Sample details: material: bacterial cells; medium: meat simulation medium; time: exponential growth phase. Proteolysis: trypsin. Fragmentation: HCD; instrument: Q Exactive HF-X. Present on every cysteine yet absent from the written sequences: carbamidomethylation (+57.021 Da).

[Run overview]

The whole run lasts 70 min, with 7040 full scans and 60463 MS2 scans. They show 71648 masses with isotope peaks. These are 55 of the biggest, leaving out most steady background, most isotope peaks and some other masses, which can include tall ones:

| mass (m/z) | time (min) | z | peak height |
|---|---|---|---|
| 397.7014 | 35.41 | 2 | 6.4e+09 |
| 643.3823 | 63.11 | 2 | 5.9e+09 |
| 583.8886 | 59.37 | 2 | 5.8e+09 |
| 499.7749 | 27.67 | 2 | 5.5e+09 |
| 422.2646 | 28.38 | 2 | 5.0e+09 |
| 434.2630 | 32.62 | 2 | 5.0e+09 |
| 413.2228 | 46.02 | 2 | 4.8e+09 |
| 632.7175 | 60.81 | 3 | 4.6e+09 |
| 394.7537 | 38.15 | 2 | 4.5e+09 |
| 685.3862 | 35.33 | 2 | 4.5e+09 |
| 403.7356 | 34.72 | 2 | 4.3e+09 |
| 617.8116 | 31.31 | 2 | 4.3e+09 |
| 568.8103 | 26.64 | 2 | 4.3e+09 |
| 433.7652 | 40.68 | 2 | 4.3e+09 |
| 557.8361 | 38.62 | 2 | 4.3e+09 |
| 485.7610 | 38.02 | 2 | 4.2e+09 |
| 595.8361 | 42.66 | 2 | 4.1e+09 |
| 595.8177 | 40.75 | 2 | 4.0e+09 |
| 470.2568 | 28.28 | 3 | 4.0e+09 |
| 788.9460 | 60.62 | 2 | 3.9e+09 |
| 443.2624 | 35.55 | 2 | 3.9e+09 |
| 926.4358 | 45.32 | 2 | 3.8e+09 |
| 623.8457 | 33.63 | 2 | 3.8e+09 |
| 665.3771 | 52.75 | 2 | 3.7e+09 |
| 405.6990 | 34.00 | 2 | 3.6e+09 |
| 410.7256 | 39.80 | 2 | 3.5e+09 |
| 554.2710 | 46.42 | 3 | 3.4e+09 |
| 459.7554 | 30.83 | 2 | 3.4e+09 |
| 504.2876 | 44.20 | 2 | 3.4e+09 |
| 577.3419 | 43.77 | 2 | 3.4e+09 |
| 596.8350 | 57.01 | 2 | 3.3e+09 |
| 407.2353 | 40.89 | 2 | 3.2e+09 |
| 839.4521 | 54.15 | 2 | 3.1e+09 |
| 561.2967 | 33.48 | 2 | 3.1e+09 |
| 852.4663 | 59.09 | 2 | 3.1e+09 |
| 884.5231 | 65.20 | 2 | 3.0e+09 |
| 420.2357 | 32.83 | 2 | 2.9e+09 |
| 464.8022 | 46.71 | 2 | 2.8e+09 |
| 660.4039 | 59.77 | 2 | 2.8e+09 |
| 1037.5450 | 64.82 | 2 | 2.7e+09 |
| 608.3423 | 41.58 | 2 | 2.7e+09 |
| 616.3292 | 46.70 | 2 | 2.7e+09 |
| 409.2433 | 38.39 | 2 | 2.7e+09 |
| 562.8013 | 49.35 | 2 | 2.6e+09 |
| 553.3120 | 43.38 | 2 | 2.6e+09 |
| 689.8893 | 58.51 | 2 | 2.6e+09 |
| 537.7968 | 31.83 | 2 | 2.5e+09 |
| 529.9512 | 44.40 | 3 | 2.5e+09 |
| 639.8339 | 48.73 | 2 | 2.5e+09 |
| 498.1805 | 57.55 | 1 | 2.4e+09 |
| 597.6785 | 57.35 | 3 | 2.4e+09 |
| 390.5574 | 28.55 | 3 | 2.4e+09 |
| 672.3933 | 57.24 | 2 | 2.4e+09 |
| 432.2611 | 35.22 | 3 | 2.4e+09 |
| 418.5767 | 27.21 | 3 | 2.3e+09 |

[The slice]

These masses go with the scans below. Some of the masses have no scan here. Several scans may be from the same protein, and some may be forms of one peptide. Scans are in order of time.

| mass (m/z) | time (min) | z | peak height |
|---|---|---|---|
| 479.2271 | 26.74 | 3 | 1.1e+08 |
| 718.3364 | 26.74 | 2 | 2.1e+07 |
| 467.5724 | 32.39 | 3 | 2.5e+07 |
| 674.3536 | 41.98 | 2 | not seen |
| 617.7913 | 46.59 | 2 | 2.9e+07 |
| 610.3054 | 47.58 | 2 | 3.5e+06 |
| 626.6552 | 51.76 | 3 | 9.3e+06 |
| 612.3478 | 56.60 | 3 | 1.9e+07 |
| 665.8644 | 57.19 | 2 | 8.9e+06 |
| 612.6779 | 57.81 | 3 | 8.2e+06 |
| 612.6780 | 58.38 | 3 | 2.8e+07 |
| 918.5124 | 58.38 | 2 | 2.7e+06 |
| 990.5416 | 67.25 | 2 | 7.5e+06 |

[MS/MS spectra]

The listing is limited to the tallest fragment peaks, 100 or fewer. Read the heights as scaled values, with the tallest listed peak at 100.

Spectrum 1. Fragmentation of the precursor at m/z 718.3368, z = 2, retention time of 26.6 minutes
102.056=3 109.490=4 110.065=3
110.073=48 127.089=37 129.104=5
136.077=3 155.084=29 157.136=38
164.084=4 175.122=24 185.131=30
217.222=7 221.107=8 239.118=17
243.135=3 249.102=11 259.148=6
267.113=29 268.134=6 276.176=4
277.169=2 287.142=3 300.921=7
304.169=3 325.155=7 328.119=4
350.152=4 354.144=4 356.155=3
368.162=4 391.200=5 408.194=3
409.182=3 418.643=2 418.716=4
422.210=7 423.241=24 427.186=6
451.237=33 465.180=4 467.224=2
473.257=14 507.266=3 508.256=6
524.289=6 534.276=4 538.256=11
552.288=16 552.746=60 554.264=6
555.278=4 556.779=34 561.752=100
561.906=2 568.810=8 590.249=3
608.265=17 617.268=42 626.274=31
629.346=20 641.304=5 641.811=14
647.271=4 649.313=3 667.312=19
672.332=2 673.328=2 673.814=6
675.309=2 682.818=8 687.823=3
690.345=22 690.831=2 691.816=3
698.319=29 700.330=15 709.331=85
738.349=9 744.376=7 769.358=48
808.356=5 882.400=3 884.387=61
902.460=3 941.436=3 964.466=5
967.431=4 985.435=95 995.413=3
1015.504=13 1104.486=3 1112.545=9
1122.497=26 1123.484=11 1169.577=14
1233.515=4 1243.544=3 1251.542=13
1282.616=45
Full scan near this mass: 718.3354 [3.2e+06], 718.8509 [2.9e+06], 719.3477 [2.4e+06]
Hits:
  ALEHTDAGSYSER (0.99)
From: 3'-5' exoribonuclease YhaM (yhaM, A0A1D2JT56)
Interpreted peaks: 561.75 = y(10)++, 985.44 = y(9), 709.33 = prec-H2O++, 884.39 = y(8), 552.75 = y(10)-H2O++, 769.36 = y(7), 110.07 = immonium H, 617.27 = y(11)-H2O++, 157.14 = a(2), 451.24 = b(4), 626.27 = y(11)++, 185.13 = b(2), 698.32 = y(6), 267.11 = EH internal, 1122.50 = y(10), 423.24 = a(4), 175.12 = y(1), 667.31 = b(6), 239.12 = HT internal, 552.29 = b(5), 1251.54 = y(11), 249.10 = EH-H2O internal, 738.35 = b(7), 682.82 = y(12)++, 221.11 = HT-H2O internal, 325.16 = b(6)-H2O++, 554.26 = y(4), 524.29 = a(5), 673.81 = y(12)-H2O++, 641.30 = y(5), 391.20 = y(3), 967.43 = y(9)-H2O, 350.15 = EHT-H2O internal, 534.28 = b(5)-H2O, 354.14 = HTD internal, 368.16 = EHT internal, 1104.49 = y(10)-H2O, 102.06 = immonium E, 882.40 = b(9), 136.08 = immonium Y, 304.17 = y(2), 1243.54 = b(12)-H2O, 287.14 = y(2)-NH3

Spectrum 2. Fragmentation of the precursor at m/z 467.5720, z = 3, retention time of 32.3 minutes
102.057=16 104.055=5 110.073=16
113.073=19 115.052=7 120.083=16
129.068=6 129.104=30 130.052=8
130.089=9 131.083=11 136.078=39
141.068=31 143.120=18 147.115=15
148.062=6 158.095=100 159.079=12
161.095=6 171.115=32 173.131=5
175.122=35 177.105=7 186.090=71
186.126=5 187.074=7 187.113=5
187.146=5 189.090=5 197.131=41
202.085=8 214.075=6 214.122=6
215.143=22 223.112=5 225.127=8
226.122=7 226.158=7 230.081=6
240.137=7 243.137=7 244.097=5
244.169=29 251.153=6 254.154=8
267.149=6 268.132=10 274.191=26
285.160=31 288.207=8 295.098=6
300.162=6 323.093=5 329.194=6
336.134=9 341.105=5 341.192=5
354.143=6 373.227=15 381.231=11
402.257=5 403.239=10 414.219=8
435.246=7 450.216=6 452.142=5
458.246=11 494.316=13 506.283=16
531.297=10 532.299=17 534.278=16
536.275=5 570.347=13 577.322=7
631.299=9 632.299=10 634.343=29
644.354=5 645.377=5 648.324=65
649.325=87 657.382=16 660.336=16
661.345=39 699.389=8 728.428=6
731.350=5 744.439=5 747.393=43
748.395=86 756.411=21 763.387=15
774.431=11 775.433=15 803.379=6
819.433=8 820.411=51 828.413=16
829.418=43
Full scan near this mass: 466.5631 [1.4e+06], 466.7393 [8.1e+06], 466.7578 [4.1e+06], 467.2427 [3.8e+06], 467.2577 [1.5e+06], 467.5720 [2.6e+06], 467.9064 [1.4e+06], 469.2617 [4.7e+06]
Hits:
  ELSNDNAYIHPK (0.90)
From: DNA-binding response regulator (CNY62_07035, A0A1D2LSY2)
Interpreted peaks: 136.08 = immonium Y, 129.10 = y(1)-H2O, 244.17 = y(2), 215.14 = a(2), 102.06 = a(1), 110.07 = immonium H, 657.38 = y(5), 147.12 = y(1), 494.32 = y(4), 381.23 = y(3), 130.09 = y(1)-NH3, 225.13 = b(2)-H2O, 226.16 = y(2)-H2O, 243.14 = b(2), 329.19 = y(5)++, 536.28 = y(9)++
Probable second peptide in the scan: NAVNMEVR, charge 2, m/z 466.74; its peaks: 175.12 = y(1), 186.09 = b(2), 274.19 = y(2), 285.16 = b(3), 403.24 = y(3), 534.28 = y(4), 648.32 = y(5), 747.39 = y(6)

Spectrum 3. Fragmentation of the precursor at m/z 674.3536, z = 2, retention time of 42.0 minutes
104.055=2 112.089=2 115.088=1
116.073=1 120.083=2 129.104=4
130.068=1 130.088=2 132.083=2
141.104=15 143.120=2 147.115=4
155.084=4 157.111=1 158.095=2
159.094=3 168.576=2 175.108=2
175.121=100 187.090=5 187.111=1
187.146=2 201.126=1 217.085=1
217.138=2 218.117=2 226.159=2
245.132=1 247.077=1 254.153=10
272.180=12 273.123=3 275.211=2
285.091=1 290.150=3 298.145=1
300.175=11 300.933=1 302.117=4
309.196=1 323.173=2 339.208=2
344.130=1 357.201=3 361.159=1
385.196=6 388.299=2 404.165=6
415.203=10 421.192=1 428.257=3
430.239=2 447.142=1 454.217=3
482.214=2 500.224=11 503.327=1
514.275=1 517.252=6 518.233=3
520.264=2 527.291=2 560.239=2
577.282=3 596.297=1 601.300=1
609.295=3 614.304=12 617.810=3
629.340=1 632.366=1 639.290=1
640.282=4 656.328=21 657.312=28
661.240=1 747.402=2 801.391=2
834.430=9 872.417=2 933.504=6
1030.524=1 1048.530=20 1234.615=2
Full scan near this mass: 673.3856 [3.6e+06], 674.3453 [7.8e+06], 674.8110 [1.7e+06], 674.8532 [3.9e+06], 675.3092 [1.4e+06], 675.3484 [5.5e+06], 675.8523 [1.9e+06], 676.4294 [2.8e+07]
Hits:
  LWDVSDEDLKK (0.99)
From: 3'-5' exoribonuclease YhaM (yhaM, A0A1D2JT56)
Interpreted peaks: 1048.53 = y(9), 272.18 = a(2), 300.18 = b(2), 415.20 = b(3), 834.43 = y(7), 933.50 = y(8), 129.10 = y(1)-H2O, 147.12 = y(1), 159.09 = immonium W, 617.81 = y(10)++, 609.30 = y(10)-NH3++, 388.30 = y(3), 275.21 = y(2), 1234.62 = y(10), 747.40 = y(6), 130.09 = y(1)-NH3, 447.14 = SDED internal, 632.37 = y(5), 601.30 = b(5), 1030.52 = y(9)-H2O, 503.33 = y(4), 514.28 = b(4)

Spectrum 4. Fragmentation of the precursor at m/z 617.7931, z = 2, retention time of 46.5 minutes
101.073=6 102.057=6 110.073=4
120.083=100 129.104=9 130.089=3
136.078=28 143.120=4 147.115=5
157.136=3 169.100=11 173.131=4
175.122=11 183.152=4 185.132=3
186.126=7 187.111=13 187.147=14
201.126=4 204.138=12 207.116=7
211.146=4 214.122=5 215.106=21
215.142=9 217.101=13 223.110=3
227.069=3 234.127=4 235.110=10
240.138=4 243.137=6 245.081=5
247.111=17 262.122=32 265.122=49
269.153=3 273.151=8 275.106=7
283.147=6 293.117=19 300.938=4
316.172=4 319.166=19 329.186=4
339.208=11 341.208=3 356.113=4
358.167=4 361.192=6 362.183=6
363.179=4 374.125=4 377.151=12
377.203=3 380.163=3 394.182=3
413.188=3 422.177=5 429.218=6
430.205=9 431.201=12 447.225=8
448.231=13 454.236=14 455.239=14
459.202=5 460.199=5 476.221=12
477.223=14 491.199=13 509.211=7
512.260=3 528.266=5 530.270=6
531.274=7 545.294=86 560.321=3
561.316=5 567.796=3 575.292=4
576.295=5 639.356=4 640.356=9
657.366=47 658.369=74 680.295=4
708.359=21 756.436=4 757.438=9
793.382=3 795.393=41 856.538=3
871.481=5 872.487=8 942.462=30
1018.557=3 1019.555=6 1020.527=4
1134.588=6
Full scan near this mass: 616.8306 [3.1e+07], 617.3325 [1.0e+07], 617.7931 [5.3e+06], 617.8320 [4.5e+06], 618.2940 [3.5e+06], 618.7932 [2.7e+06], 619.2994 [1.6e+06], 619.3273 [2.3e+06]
Hits:
  EYFSYPAAMR (0.99)
From: 3'-5' exoribonuclease YhaM (yhaM, A0A1D2JT56)
Interpreted peaks: 120.08 = immonium F, 545.29 = y(5), 265.12 = a(2), 795.39 = y(7), 942.46 = y(8), 136.08 = immonium Y, 708.36 = y(6), 293.12 = b(2), 175.12 = y(1), 273.15 = y(5)++, 275.11 = b(2)-H2O, 509.21 = b(4)-H2O, 102.06 = a(1), 528.27 = y(5)-NH3, 422.18 = b(3)-H2O, 240.14 = PAA internal, 377.20 = y(3)
Probable second peptide in the scan: VDFNVPLQDGK, charge 2, m/z 616.33; its peaks: 147.12 = y(1), 204.14 = y(2), 215.11 = b(2), 319.17 = y(3), 447.23 = y(4), 476.22 = b(4), 575.29 = b(5), 657.37 = y(6), 756.44 = y(7)

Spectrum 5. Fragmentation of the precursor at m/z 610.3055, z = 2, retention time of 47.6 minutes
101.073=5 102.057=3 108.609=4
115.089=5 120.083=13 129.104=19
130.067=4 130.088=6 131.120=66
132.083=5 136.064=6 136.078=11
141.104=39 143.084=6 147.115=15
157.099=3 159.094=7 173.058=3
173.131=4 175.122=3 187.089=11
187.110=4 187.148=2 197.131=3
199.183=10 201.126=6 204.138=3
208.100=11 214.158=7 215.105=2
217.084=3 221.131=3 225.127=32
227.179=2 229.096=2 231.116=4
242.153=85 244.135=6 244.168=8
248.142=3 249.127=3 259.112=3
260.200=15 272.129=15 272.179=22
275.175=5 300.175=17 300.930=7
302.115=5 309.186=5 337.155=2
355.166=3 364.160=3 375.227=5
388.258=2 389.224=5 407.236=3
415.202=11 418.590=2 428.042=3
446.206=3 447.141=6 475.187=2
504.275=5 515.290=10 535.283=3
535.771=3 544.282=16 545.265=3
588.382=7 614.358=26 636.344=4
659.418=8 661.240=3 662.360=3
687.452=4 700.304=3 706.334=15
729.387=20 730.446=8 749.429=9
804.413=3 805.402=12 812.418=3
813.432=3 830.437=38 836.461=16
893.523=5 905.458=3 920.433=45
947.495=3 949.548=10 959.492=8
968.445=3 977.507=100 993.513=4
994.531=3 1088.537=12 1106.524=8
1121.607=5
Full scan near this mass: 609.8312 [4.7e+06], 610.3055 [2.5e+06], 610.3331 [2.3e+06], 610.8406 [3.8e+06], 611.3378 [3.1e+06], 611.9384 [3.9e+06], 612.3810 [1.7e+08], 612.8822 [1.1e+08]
Relative to scan 3, the neutral mass is about 128.10 Da lighter. Shared peaks include scan 3's b(2), b(3) and y(1). Moved by the same mass: scan 3's y(3) to 260.20 (y(2) here), y(4) to 375.23 (y(3) here), y(5) to 504.28 (y(4) here), y(7) to 706.33 (y(6) here), y(8) to 805.40 (y(7) here).
Hits:
  LWDVSDEDLK (0.99)
From: 3'-5' exoribonuclease YhaM (yhaM, A0A1D2JT56)
Interpreted peaks: 920.43 = y(8), 272.18 = a(2), 129.10 = y(1)-H2O, 300.18 = b(2), 260.20 = y(2), 706.33 = y(6), 147.12 = y(1), 805.40 = y(7), 415.20 = b(3), 1106.52 = y(9), 159.09 = immonium W, 130.09 = y(1)-NH3, 504.28 = y(4), 375.23 = y(3), 102.06 = immonium E
Probable second peptide in the scan: DGVISLTQYPK, charge 2, m/z 610.84; its peaks: 173.06 = b(2), 244.17 = y(2), 272.13 = b(3), 407.24 = y(3), 636.34 = y(5), 749.43 = y(6), 836.46 = y(7), 949.55 = y(8), 977.51 = b(9)

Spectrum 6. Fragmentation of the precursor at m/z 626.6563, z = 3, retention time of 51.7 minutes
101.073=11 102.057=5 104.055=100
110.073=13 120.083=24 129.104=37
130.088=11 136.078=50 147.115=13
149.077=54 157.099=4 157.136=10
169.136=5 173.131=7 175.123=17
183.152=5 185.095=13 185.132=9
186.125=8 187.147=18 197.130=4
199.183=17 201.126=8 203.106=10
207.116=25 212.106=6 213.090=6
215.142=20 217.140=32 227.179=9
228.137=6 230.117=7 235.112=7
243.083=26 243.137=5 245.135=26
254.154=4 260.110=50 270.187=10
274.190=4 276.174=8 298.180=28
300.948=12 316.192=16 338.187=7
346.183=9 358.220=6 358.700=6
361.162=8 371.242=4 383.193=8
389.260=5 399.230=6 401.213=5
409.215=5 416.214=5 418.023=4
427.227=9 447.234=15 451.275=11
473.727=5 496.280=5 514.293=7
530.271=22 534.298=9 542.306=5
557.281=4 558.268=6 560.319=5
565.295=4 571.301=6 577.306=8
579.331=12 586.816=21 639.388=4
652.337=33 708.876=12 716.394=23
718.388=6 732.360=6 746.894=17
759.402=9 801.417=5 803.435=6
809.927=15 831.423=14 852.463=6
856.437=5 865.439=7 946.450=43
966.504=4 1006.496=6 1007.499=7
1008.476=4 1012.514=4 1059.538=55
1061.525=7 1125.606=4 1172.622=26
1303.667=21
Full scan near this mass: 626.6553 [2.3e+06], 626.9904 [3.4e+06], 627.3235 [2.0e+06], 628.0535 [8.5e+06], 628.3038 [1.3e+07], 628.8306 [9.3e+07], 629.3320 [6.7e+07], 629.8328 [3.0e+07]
Hits:
  MQTTIMIIDDHQLYR (0.99)
From: DNA-binding response regulator (CNY62_07035, A0A1D2LSY2)
Interpreted peaks: 104.06 = immonium M, 1059.54 = y(8), 136.08 = immonium Y, 260.11 = b(2), 946.45 = y(7), 652.34 = y(10)++, 217.14 = IM-CO internal, 298.18 = TTI-H2O internal, 243.08 = b(2)-NH3, 245.14 = IM internal, 1172.62 = y(9), 716.39 = y(5), 530.27 = y(8)++, 1303.67 = y(10), 586.82 = y(9)++, 215.14 = TI internal, 187.15 = TI-CO internal, 175.12 = y(1), 199.18 = II-CO internal, 316.19 = TTI internal, 447.23 = TTIM internal, 809.93 = y(13)++, 831.42 = y(6), 110.07 = immonium H, 185.10 = TT-H2O internal, 579.33 = y(4), 708.88 = y(11)++, 451.28 = y(3), 101.07 = immonium Q, 203.11 = TT internal, 346.18 = TIM internal, 227.18 = II internal, 759.40 = y(12)++, 361.16 = b(3), 338.19 = y(2), 230.12 = QT internal, 865.44 = y(14)-NH3++, 212.11 = QT-H2O internal, 558.27 = b(5)-NH3, 358.22 = IMI internal, 358.70 = y(5)++, 416.21 = y(6)++, 801.42 = y(13)-NH3++, 473.73 = y(7)++, 197.13 = TI-H2O internal, 557.28 = b(5)-H2O

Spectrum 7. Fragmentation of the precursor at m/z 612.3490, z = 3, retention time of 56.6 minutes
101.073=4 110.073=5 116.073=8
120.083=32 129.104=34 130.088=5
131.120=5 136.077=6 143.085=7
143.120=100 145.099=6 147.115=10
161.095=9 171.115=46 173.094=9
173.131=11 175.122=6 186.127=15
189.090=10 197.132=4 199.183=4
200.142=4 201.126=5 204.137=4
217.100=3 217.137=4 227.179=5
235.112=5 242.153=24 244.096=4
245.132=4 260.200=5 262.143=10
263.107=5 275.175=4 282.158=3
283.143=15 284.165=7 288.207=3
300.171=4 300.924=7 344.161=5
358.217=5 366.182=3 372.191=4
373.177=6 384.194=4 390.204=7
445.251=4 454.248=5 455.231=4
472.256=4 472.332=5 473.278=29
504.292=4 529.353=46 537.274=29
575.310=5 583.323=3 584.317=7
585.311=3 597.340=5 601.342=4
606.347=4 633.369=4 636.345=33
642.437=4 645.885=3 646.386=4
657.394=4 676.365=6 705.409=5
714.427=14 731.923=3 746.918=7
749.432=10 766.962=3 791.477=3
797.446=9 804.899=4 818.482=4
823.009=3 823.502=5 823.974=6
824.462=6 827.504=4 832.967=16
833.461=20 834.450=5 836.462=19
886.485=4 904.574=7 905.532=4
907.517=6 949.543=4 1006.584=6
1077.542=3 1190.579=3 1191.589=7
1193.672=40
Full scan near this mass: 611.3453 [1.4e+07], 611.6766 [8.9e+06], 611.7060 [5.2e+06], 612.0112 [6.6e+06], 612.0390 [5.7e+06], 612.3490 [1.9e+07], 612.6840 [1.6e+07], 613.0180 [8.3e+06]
Hits:
  GIATNGKPFLSIVFQDK (0.99)
From: 3'-5' exoribonuclease YhaM (yhaM, A0A1D2JT56)
Interpreted peaks: 143.12 = a(2), 171.12 = b(2), 1193.67 = y(10), 129.10 = y(1)-H2O, 636.35 = y(5), 120.08 = immonium F, 537.27 = y(4), 242.15 = b(3), 833.46 = y(15)++ 13C, 836.46 = y(7), 832.97 = y(15)++, 186.13 = GK internal, 173.13 = LS-CO internal, 147.12 = y(1), 262.14 = y(2), 749.43 = y(6), 797.45 = y(14)++, 173.09 = AT internal, 390.20 = y(3), 746.92 = y(13)++, 373.18 = y(3)-NH3, 145.10 = AT-CO internal, 201.13 = LS internal, 344.16 = ATNG internal, 597.34 = y(10)++, 358.22 = PFL internal, 130.09 = y(1)-NH3, 217.14 = PF-CO internal, 949.54 = y(8), 245.13 = PF internal, 300.17 = NGK internal, 886.49 = b(9), 372.19 = y(3)-H2O, 606.35 = prec-H2O+++, 244.10 = QD internal, 101.07 = immonium Q, 445.25 = PFLS internal
Probable second peptide in the scan: STLLQHLNVILQPTAGK, charge 3, m/z 611.70; its peaks: 189.09 = b(2), 204.14 = y(2), 275.18 = y(3), 473.28 = y(5), 601.34 = y(6), 714.43 = y(7), 827.50 = y(8), 907.52 = b(8), 1006.58 = b(9)

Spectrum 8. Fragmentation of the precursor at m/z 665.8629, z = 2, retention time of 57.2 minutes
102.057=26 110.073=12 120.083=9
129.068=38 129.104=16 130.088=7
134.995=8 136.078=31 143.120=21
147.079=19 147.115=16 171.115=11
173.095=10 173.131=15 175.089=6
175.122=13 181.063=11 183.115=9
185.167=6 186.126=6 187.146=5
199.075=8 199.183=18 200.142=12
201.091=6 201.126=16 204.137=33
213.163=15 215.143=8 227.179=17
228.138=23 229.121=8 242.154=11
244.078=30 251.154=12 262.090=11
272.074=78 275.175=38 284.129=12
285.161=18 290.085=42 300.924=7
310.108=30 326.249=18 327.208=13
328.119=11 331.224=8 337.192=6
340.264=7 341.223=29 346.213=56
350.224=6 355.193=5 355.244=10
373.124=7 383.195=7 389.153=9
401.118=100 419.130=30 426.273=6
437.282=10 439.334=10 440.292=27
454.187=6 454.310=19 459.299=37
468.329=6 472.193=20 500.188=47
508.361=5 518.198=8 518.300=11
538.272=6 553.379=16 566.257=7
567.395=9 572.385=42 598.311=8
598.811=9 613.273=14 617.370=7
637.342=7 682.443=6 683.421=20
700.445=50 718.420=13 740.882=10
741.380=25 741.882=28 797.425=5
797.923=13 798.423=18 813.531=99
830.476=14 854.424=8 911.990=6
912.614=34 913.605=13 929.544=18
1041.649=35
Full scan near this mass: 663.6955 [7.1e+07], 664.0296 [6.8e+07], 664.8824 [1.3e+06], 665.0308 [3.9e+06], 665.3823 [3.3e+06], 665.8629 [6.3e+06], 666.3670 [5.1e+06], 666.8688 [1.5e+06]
Hits:
  ECEVLQLLAAGK (0.99)
From: DNA-binding response regulator (CNY62_07035, A0A1D2LSY2)
Interpreted peaks: 401.12 = b(3)-H2O, 813.53 = y(8), 272.07 = b(2)-H2O, 346.21 = y(4), 700.45 = y(7), 500.19 = b(4)-H2O, 572.39 = y(6), 290.09 = b(2), 129.07 = AG internal, 275.18 = y(3), 459.30 = y(5), 1041.65 = y(10), 204.14 = y(2), 419.13 = b(3), 341.22 = VLQ internal, 102.06 = a(1), 683.42 = y(7)-NH3, 454.31 = VLQL internal, 199.18 = LL-CO internal, 227.18 = LL internal, 129.10 = y(1)-H2O, 201.13 = EV-CO internal, 147.12 = y(1), 213.16 = VL internal, 613.27 = b(5)-H2O, 242.15 = LQ internal, 262.09 = a(2), 389.15 = CEV internal, 854.42 = b(7)-H2O, 518.20 = b(4), 229.12 = EV internal, 130.09 = y(1)-NH3, 185.17 = VL-CO internal, 186.13 = y(2)-H2O

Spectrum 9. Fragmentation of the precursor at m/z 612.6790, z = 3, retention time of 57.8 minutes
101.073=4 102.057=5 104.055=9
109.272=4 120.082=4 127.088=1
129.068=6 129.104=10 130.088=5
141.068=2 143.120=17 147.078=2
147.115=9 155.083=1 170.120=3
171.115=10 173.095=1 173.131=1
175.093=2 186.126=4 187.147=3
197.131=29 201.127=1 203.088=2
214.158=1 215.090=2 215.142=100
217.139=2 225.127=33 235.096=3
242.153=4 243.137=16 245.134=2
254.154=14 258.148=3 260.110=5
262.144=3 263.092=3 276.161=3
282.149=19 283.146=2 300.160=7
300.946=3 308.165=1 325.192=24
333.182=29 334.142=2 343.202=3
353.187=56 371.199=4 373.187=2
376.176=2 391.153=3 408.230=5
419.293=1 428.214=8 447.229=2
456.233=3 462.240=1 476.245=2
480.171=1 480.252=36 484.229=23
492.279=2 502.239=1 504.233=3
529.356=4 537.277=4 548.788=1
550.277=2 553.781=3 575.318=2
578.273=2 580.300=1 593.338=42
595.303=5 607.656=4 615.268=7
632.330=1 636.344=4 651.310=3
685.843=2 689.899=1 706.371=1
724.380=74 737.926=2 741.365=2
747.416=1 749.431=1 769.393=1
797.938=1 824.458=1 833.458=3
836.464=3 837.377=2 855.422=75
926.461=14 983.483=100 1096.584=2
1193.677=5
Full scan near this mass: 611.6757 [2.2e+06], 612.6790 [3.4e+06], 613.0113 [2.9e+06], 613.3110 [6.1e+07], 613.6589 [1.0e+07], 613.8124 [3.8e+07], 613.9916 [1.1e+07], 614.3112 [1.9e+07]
Relative to scan 7, this peptide measures about 0.99 Da heavier. The peaks in common include that scan's b(3), y(1), y(2), y(4), y(5), y(6), y(7) and y(10). Moved by the same mass, divided by the ion's charge: scan 7's y(13)++ to 747.42, y(14)++ to 797.94, y(15)++ to 833.46.
Hits:
  GIATN[Deamidated]GKPFLSIVFQDK (0.90)
From: 3'-5' exoribonuclease YhaM (yhaM, A0A1D2JT56)
Interpreted peaks: 325.19 = b(4)-H2O, 143.12 = a(2), 129.10 = y(1)-H2O, 171.12 = b(2), 147.12 = y(1), 1193.68 = y(10), 130.09 = y(1)-NH3, 242.15 = b(3), 101.07 = immonium Q, 120.08 = immonium F, 537.28 = y(4), 636.34 = y(5), 833.46 = y(15)++, 262.14 = y(2), 343.20 = b(4), 836.46 = y(7), 797.94 = y(14)++, 214.16 = a(3), 747.42 = y(13)++, 689.90 = y(12)++, 749.43 = y(6), 824.46 = y(15)-H2O++

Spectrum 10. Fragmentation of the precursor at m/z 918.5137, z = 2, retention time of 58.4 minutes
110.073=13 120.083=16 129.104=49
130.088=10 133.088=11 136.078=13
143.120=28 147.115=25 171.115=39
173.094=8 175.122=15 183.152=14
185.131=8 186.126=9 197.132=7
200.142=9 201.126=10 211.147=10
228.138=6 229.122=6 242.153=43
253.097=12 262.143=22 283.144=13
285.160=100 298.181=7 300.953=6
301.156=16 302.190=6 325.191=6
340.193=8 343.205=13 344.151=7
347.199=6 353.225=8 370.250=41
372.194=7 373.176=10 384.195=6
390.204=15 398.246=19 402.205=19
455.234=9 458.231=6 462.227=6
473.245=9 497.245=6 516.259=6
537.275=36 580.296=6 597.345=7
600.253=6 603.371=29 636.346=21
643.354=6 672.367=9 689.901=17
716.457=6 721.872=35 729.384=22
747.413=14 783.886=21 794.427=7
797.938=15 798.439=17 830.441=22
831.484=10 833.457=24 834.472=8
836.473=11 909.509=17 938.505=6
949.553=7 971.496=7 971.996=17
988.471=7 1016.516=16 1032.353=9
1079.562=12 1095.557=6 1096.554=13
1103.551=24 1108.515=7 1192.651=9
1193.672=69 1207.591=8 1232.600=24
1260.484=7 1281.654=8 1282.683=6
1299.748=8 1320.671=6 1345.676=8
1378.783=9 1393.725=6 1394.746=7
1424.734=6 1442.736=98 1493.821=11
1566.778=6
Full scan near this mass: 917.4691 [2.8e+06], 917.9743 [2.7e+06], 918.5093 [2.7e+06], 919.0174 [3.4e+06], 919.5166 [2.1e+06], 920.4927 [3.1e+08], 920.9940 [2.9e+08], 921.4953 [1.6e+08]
Same neutral mass as scan 9, in a different charge state. The peaks in common include scan 9's y(2), y(4), y(5), y(10), y(12)++, y(13)++, y(14)++ and y(15)++.
Hits:
  GIATN[Deamidated]GKPFLSIVFQDK (0.99)
From: 3'-5' exoribonuclease YhaM (yhaM, A0A1D2JT56)
Interpreted peaks: 1193.67 = y(10), 129.10 = y(1)-H2O, 242.15 = b(3), 171.12 = b(2), 537.28 = y(4), 143.12 = a(2), 147.12 = y(1), 833.46 = y(15)++, 262.14 = y(2), 636.35 = y(5), 402.21 = TN[Deamidated]GK internal, 909.51 = prec-H2O++, 798.44 = y(14)++ 13C, 689.90 = y(12)++, 301.16 = N[Deamidated]GK internal, 120.08 = immonium F, 797.94 = y(14)++, 390.20 = y(3), 747.41 = y(13)++, 343.21 = b(4), 1493.82 = y(13), 130.09 = y(1)-NH3, 373.18 = y(3)-NH3, 1378.78 = y(12), 1299.75 = b(13), 949.55 = y(8), 372.19 = y(3)-H2O, 597.35 = y(10)++, 325.19 = b(4)-H2O, 643.35 = b(7), 497.25 = b(6)-H2O, 458.23 = b(5)

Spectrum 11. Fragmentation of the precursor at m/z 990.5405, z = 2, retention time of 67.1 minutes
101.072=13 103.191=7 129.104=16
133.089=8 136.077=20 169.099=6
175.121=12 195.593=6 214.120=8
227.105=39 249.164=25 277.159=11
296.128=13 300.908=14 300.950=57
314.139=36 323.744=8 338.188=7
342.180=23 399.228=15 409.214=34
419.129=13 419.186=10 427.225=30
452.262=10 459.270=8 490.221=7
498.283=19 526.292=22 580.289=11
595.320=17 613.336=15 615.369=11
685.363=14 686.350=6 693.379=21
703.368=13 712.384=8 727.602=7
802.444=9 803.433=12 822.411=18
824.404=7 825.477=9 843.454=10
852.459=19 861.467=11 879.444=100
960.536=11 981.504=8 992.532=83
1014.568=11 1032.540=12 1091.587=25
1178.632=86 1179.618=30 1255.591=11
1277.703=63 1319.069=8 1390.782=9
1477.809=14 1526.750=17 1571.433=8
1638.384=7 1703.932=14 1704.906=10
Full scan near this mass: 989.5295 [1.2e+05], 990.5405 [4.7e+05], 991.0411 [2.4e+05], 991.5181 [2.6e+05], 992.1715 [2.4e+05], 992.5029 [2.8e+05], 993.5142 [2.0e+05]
Hits:
  YLPESIVSVIGEIQNYR (0.99)
From: 3'-5' exoribonuclease YhaM (yhaM, A0A1D2JT56)
Interpreted peaks: 879.44 = y(7), 1178.63 = y(10), 992.53 = y(8), 1277.70 = y(11), 227.11 = PE internal, 314.14 = PES internal, 427.23 = LPES internal, 249.16 = a(2), 1091.59 = y(9), 526.29 = PESIV internal, 693.38 = y(5), 136.08 = immonium Y, 852.46 = y(15)++, 822.41 = y(6), 399.23 = VIGE internal, 685.36 = b(6)-H2O, 1477.81 = y(13), 1703.93 = y(15), 296.13 = PES-H2O internal, 101.07 = immonium Q, 703.37 = b(6), 175.12 = y(1), 277.16 = b(2), 580.29 = y(4), 843.45 = y(15)-H2O++, 1390.78 = y(12), 802.44 = b(7), 338.19 = y(2)

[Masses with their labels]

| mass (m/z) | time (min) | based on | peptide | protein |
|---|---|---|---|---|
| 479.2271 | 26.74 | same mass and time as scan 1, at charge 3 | ALEHTDAGSYSER | yhaM |
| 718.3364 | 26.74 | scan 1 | ALEHTDAGSYSER | yhaM |
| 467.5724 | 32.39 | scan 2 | ELSNDNAYIHPK | DNA-binding response regulator (A0A1D2LSY2) |
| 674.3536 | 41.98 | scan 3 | LWDVSDEDLKK | yhaM |
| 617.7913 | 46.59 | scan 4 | EYFSYPAAMR | yhaM |
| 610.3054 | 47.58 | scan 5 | LWDVSDEDLK | yhaM |
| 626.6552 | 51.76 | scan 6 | MQTTIMIIDDHQLYR | DNA-binding response regulator (A0A1D2LSY2) |
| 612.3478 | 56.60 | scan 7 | GIATNGKPFLSIVFQDK | yhaM |
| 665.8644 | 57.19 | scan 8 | ECEVLQLLAAGK | DNA-binding response regulator (A0A1D2LSY2) |
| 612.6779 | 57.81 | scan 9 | GIATN[Deamidated]GKPFLSIVFQDK | yhaM |
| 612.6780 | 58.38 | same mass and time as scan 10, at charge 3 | GIATN[Deamidated]GKPFLSIVFQDK | yhaM |
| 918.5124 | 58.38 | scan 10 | GIATN[Deamidated]GKPFLSIVFQDK | yhaM |
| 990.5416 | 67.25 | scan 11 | YLPESIVSVIGEIQNYR | yhaM |

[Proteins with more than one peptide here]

- Scans 1, 3, 4, 5, 7, 9, 10 and 11: 6 peptides of 3'-5' exoribonuclease YhaM (yhaM, A0A1D2JT56). These scans cover residues 26-42, 50-77, 142-151 and 286-298 of its 317 residues.
- Scans 2, 6 and 8: 3 peptides of DNA-binding response regulator (CNY62_07035, A0A1D2LSY2). These scans cover residues 1-15, 118-129 and 167-178 of its 226 residues.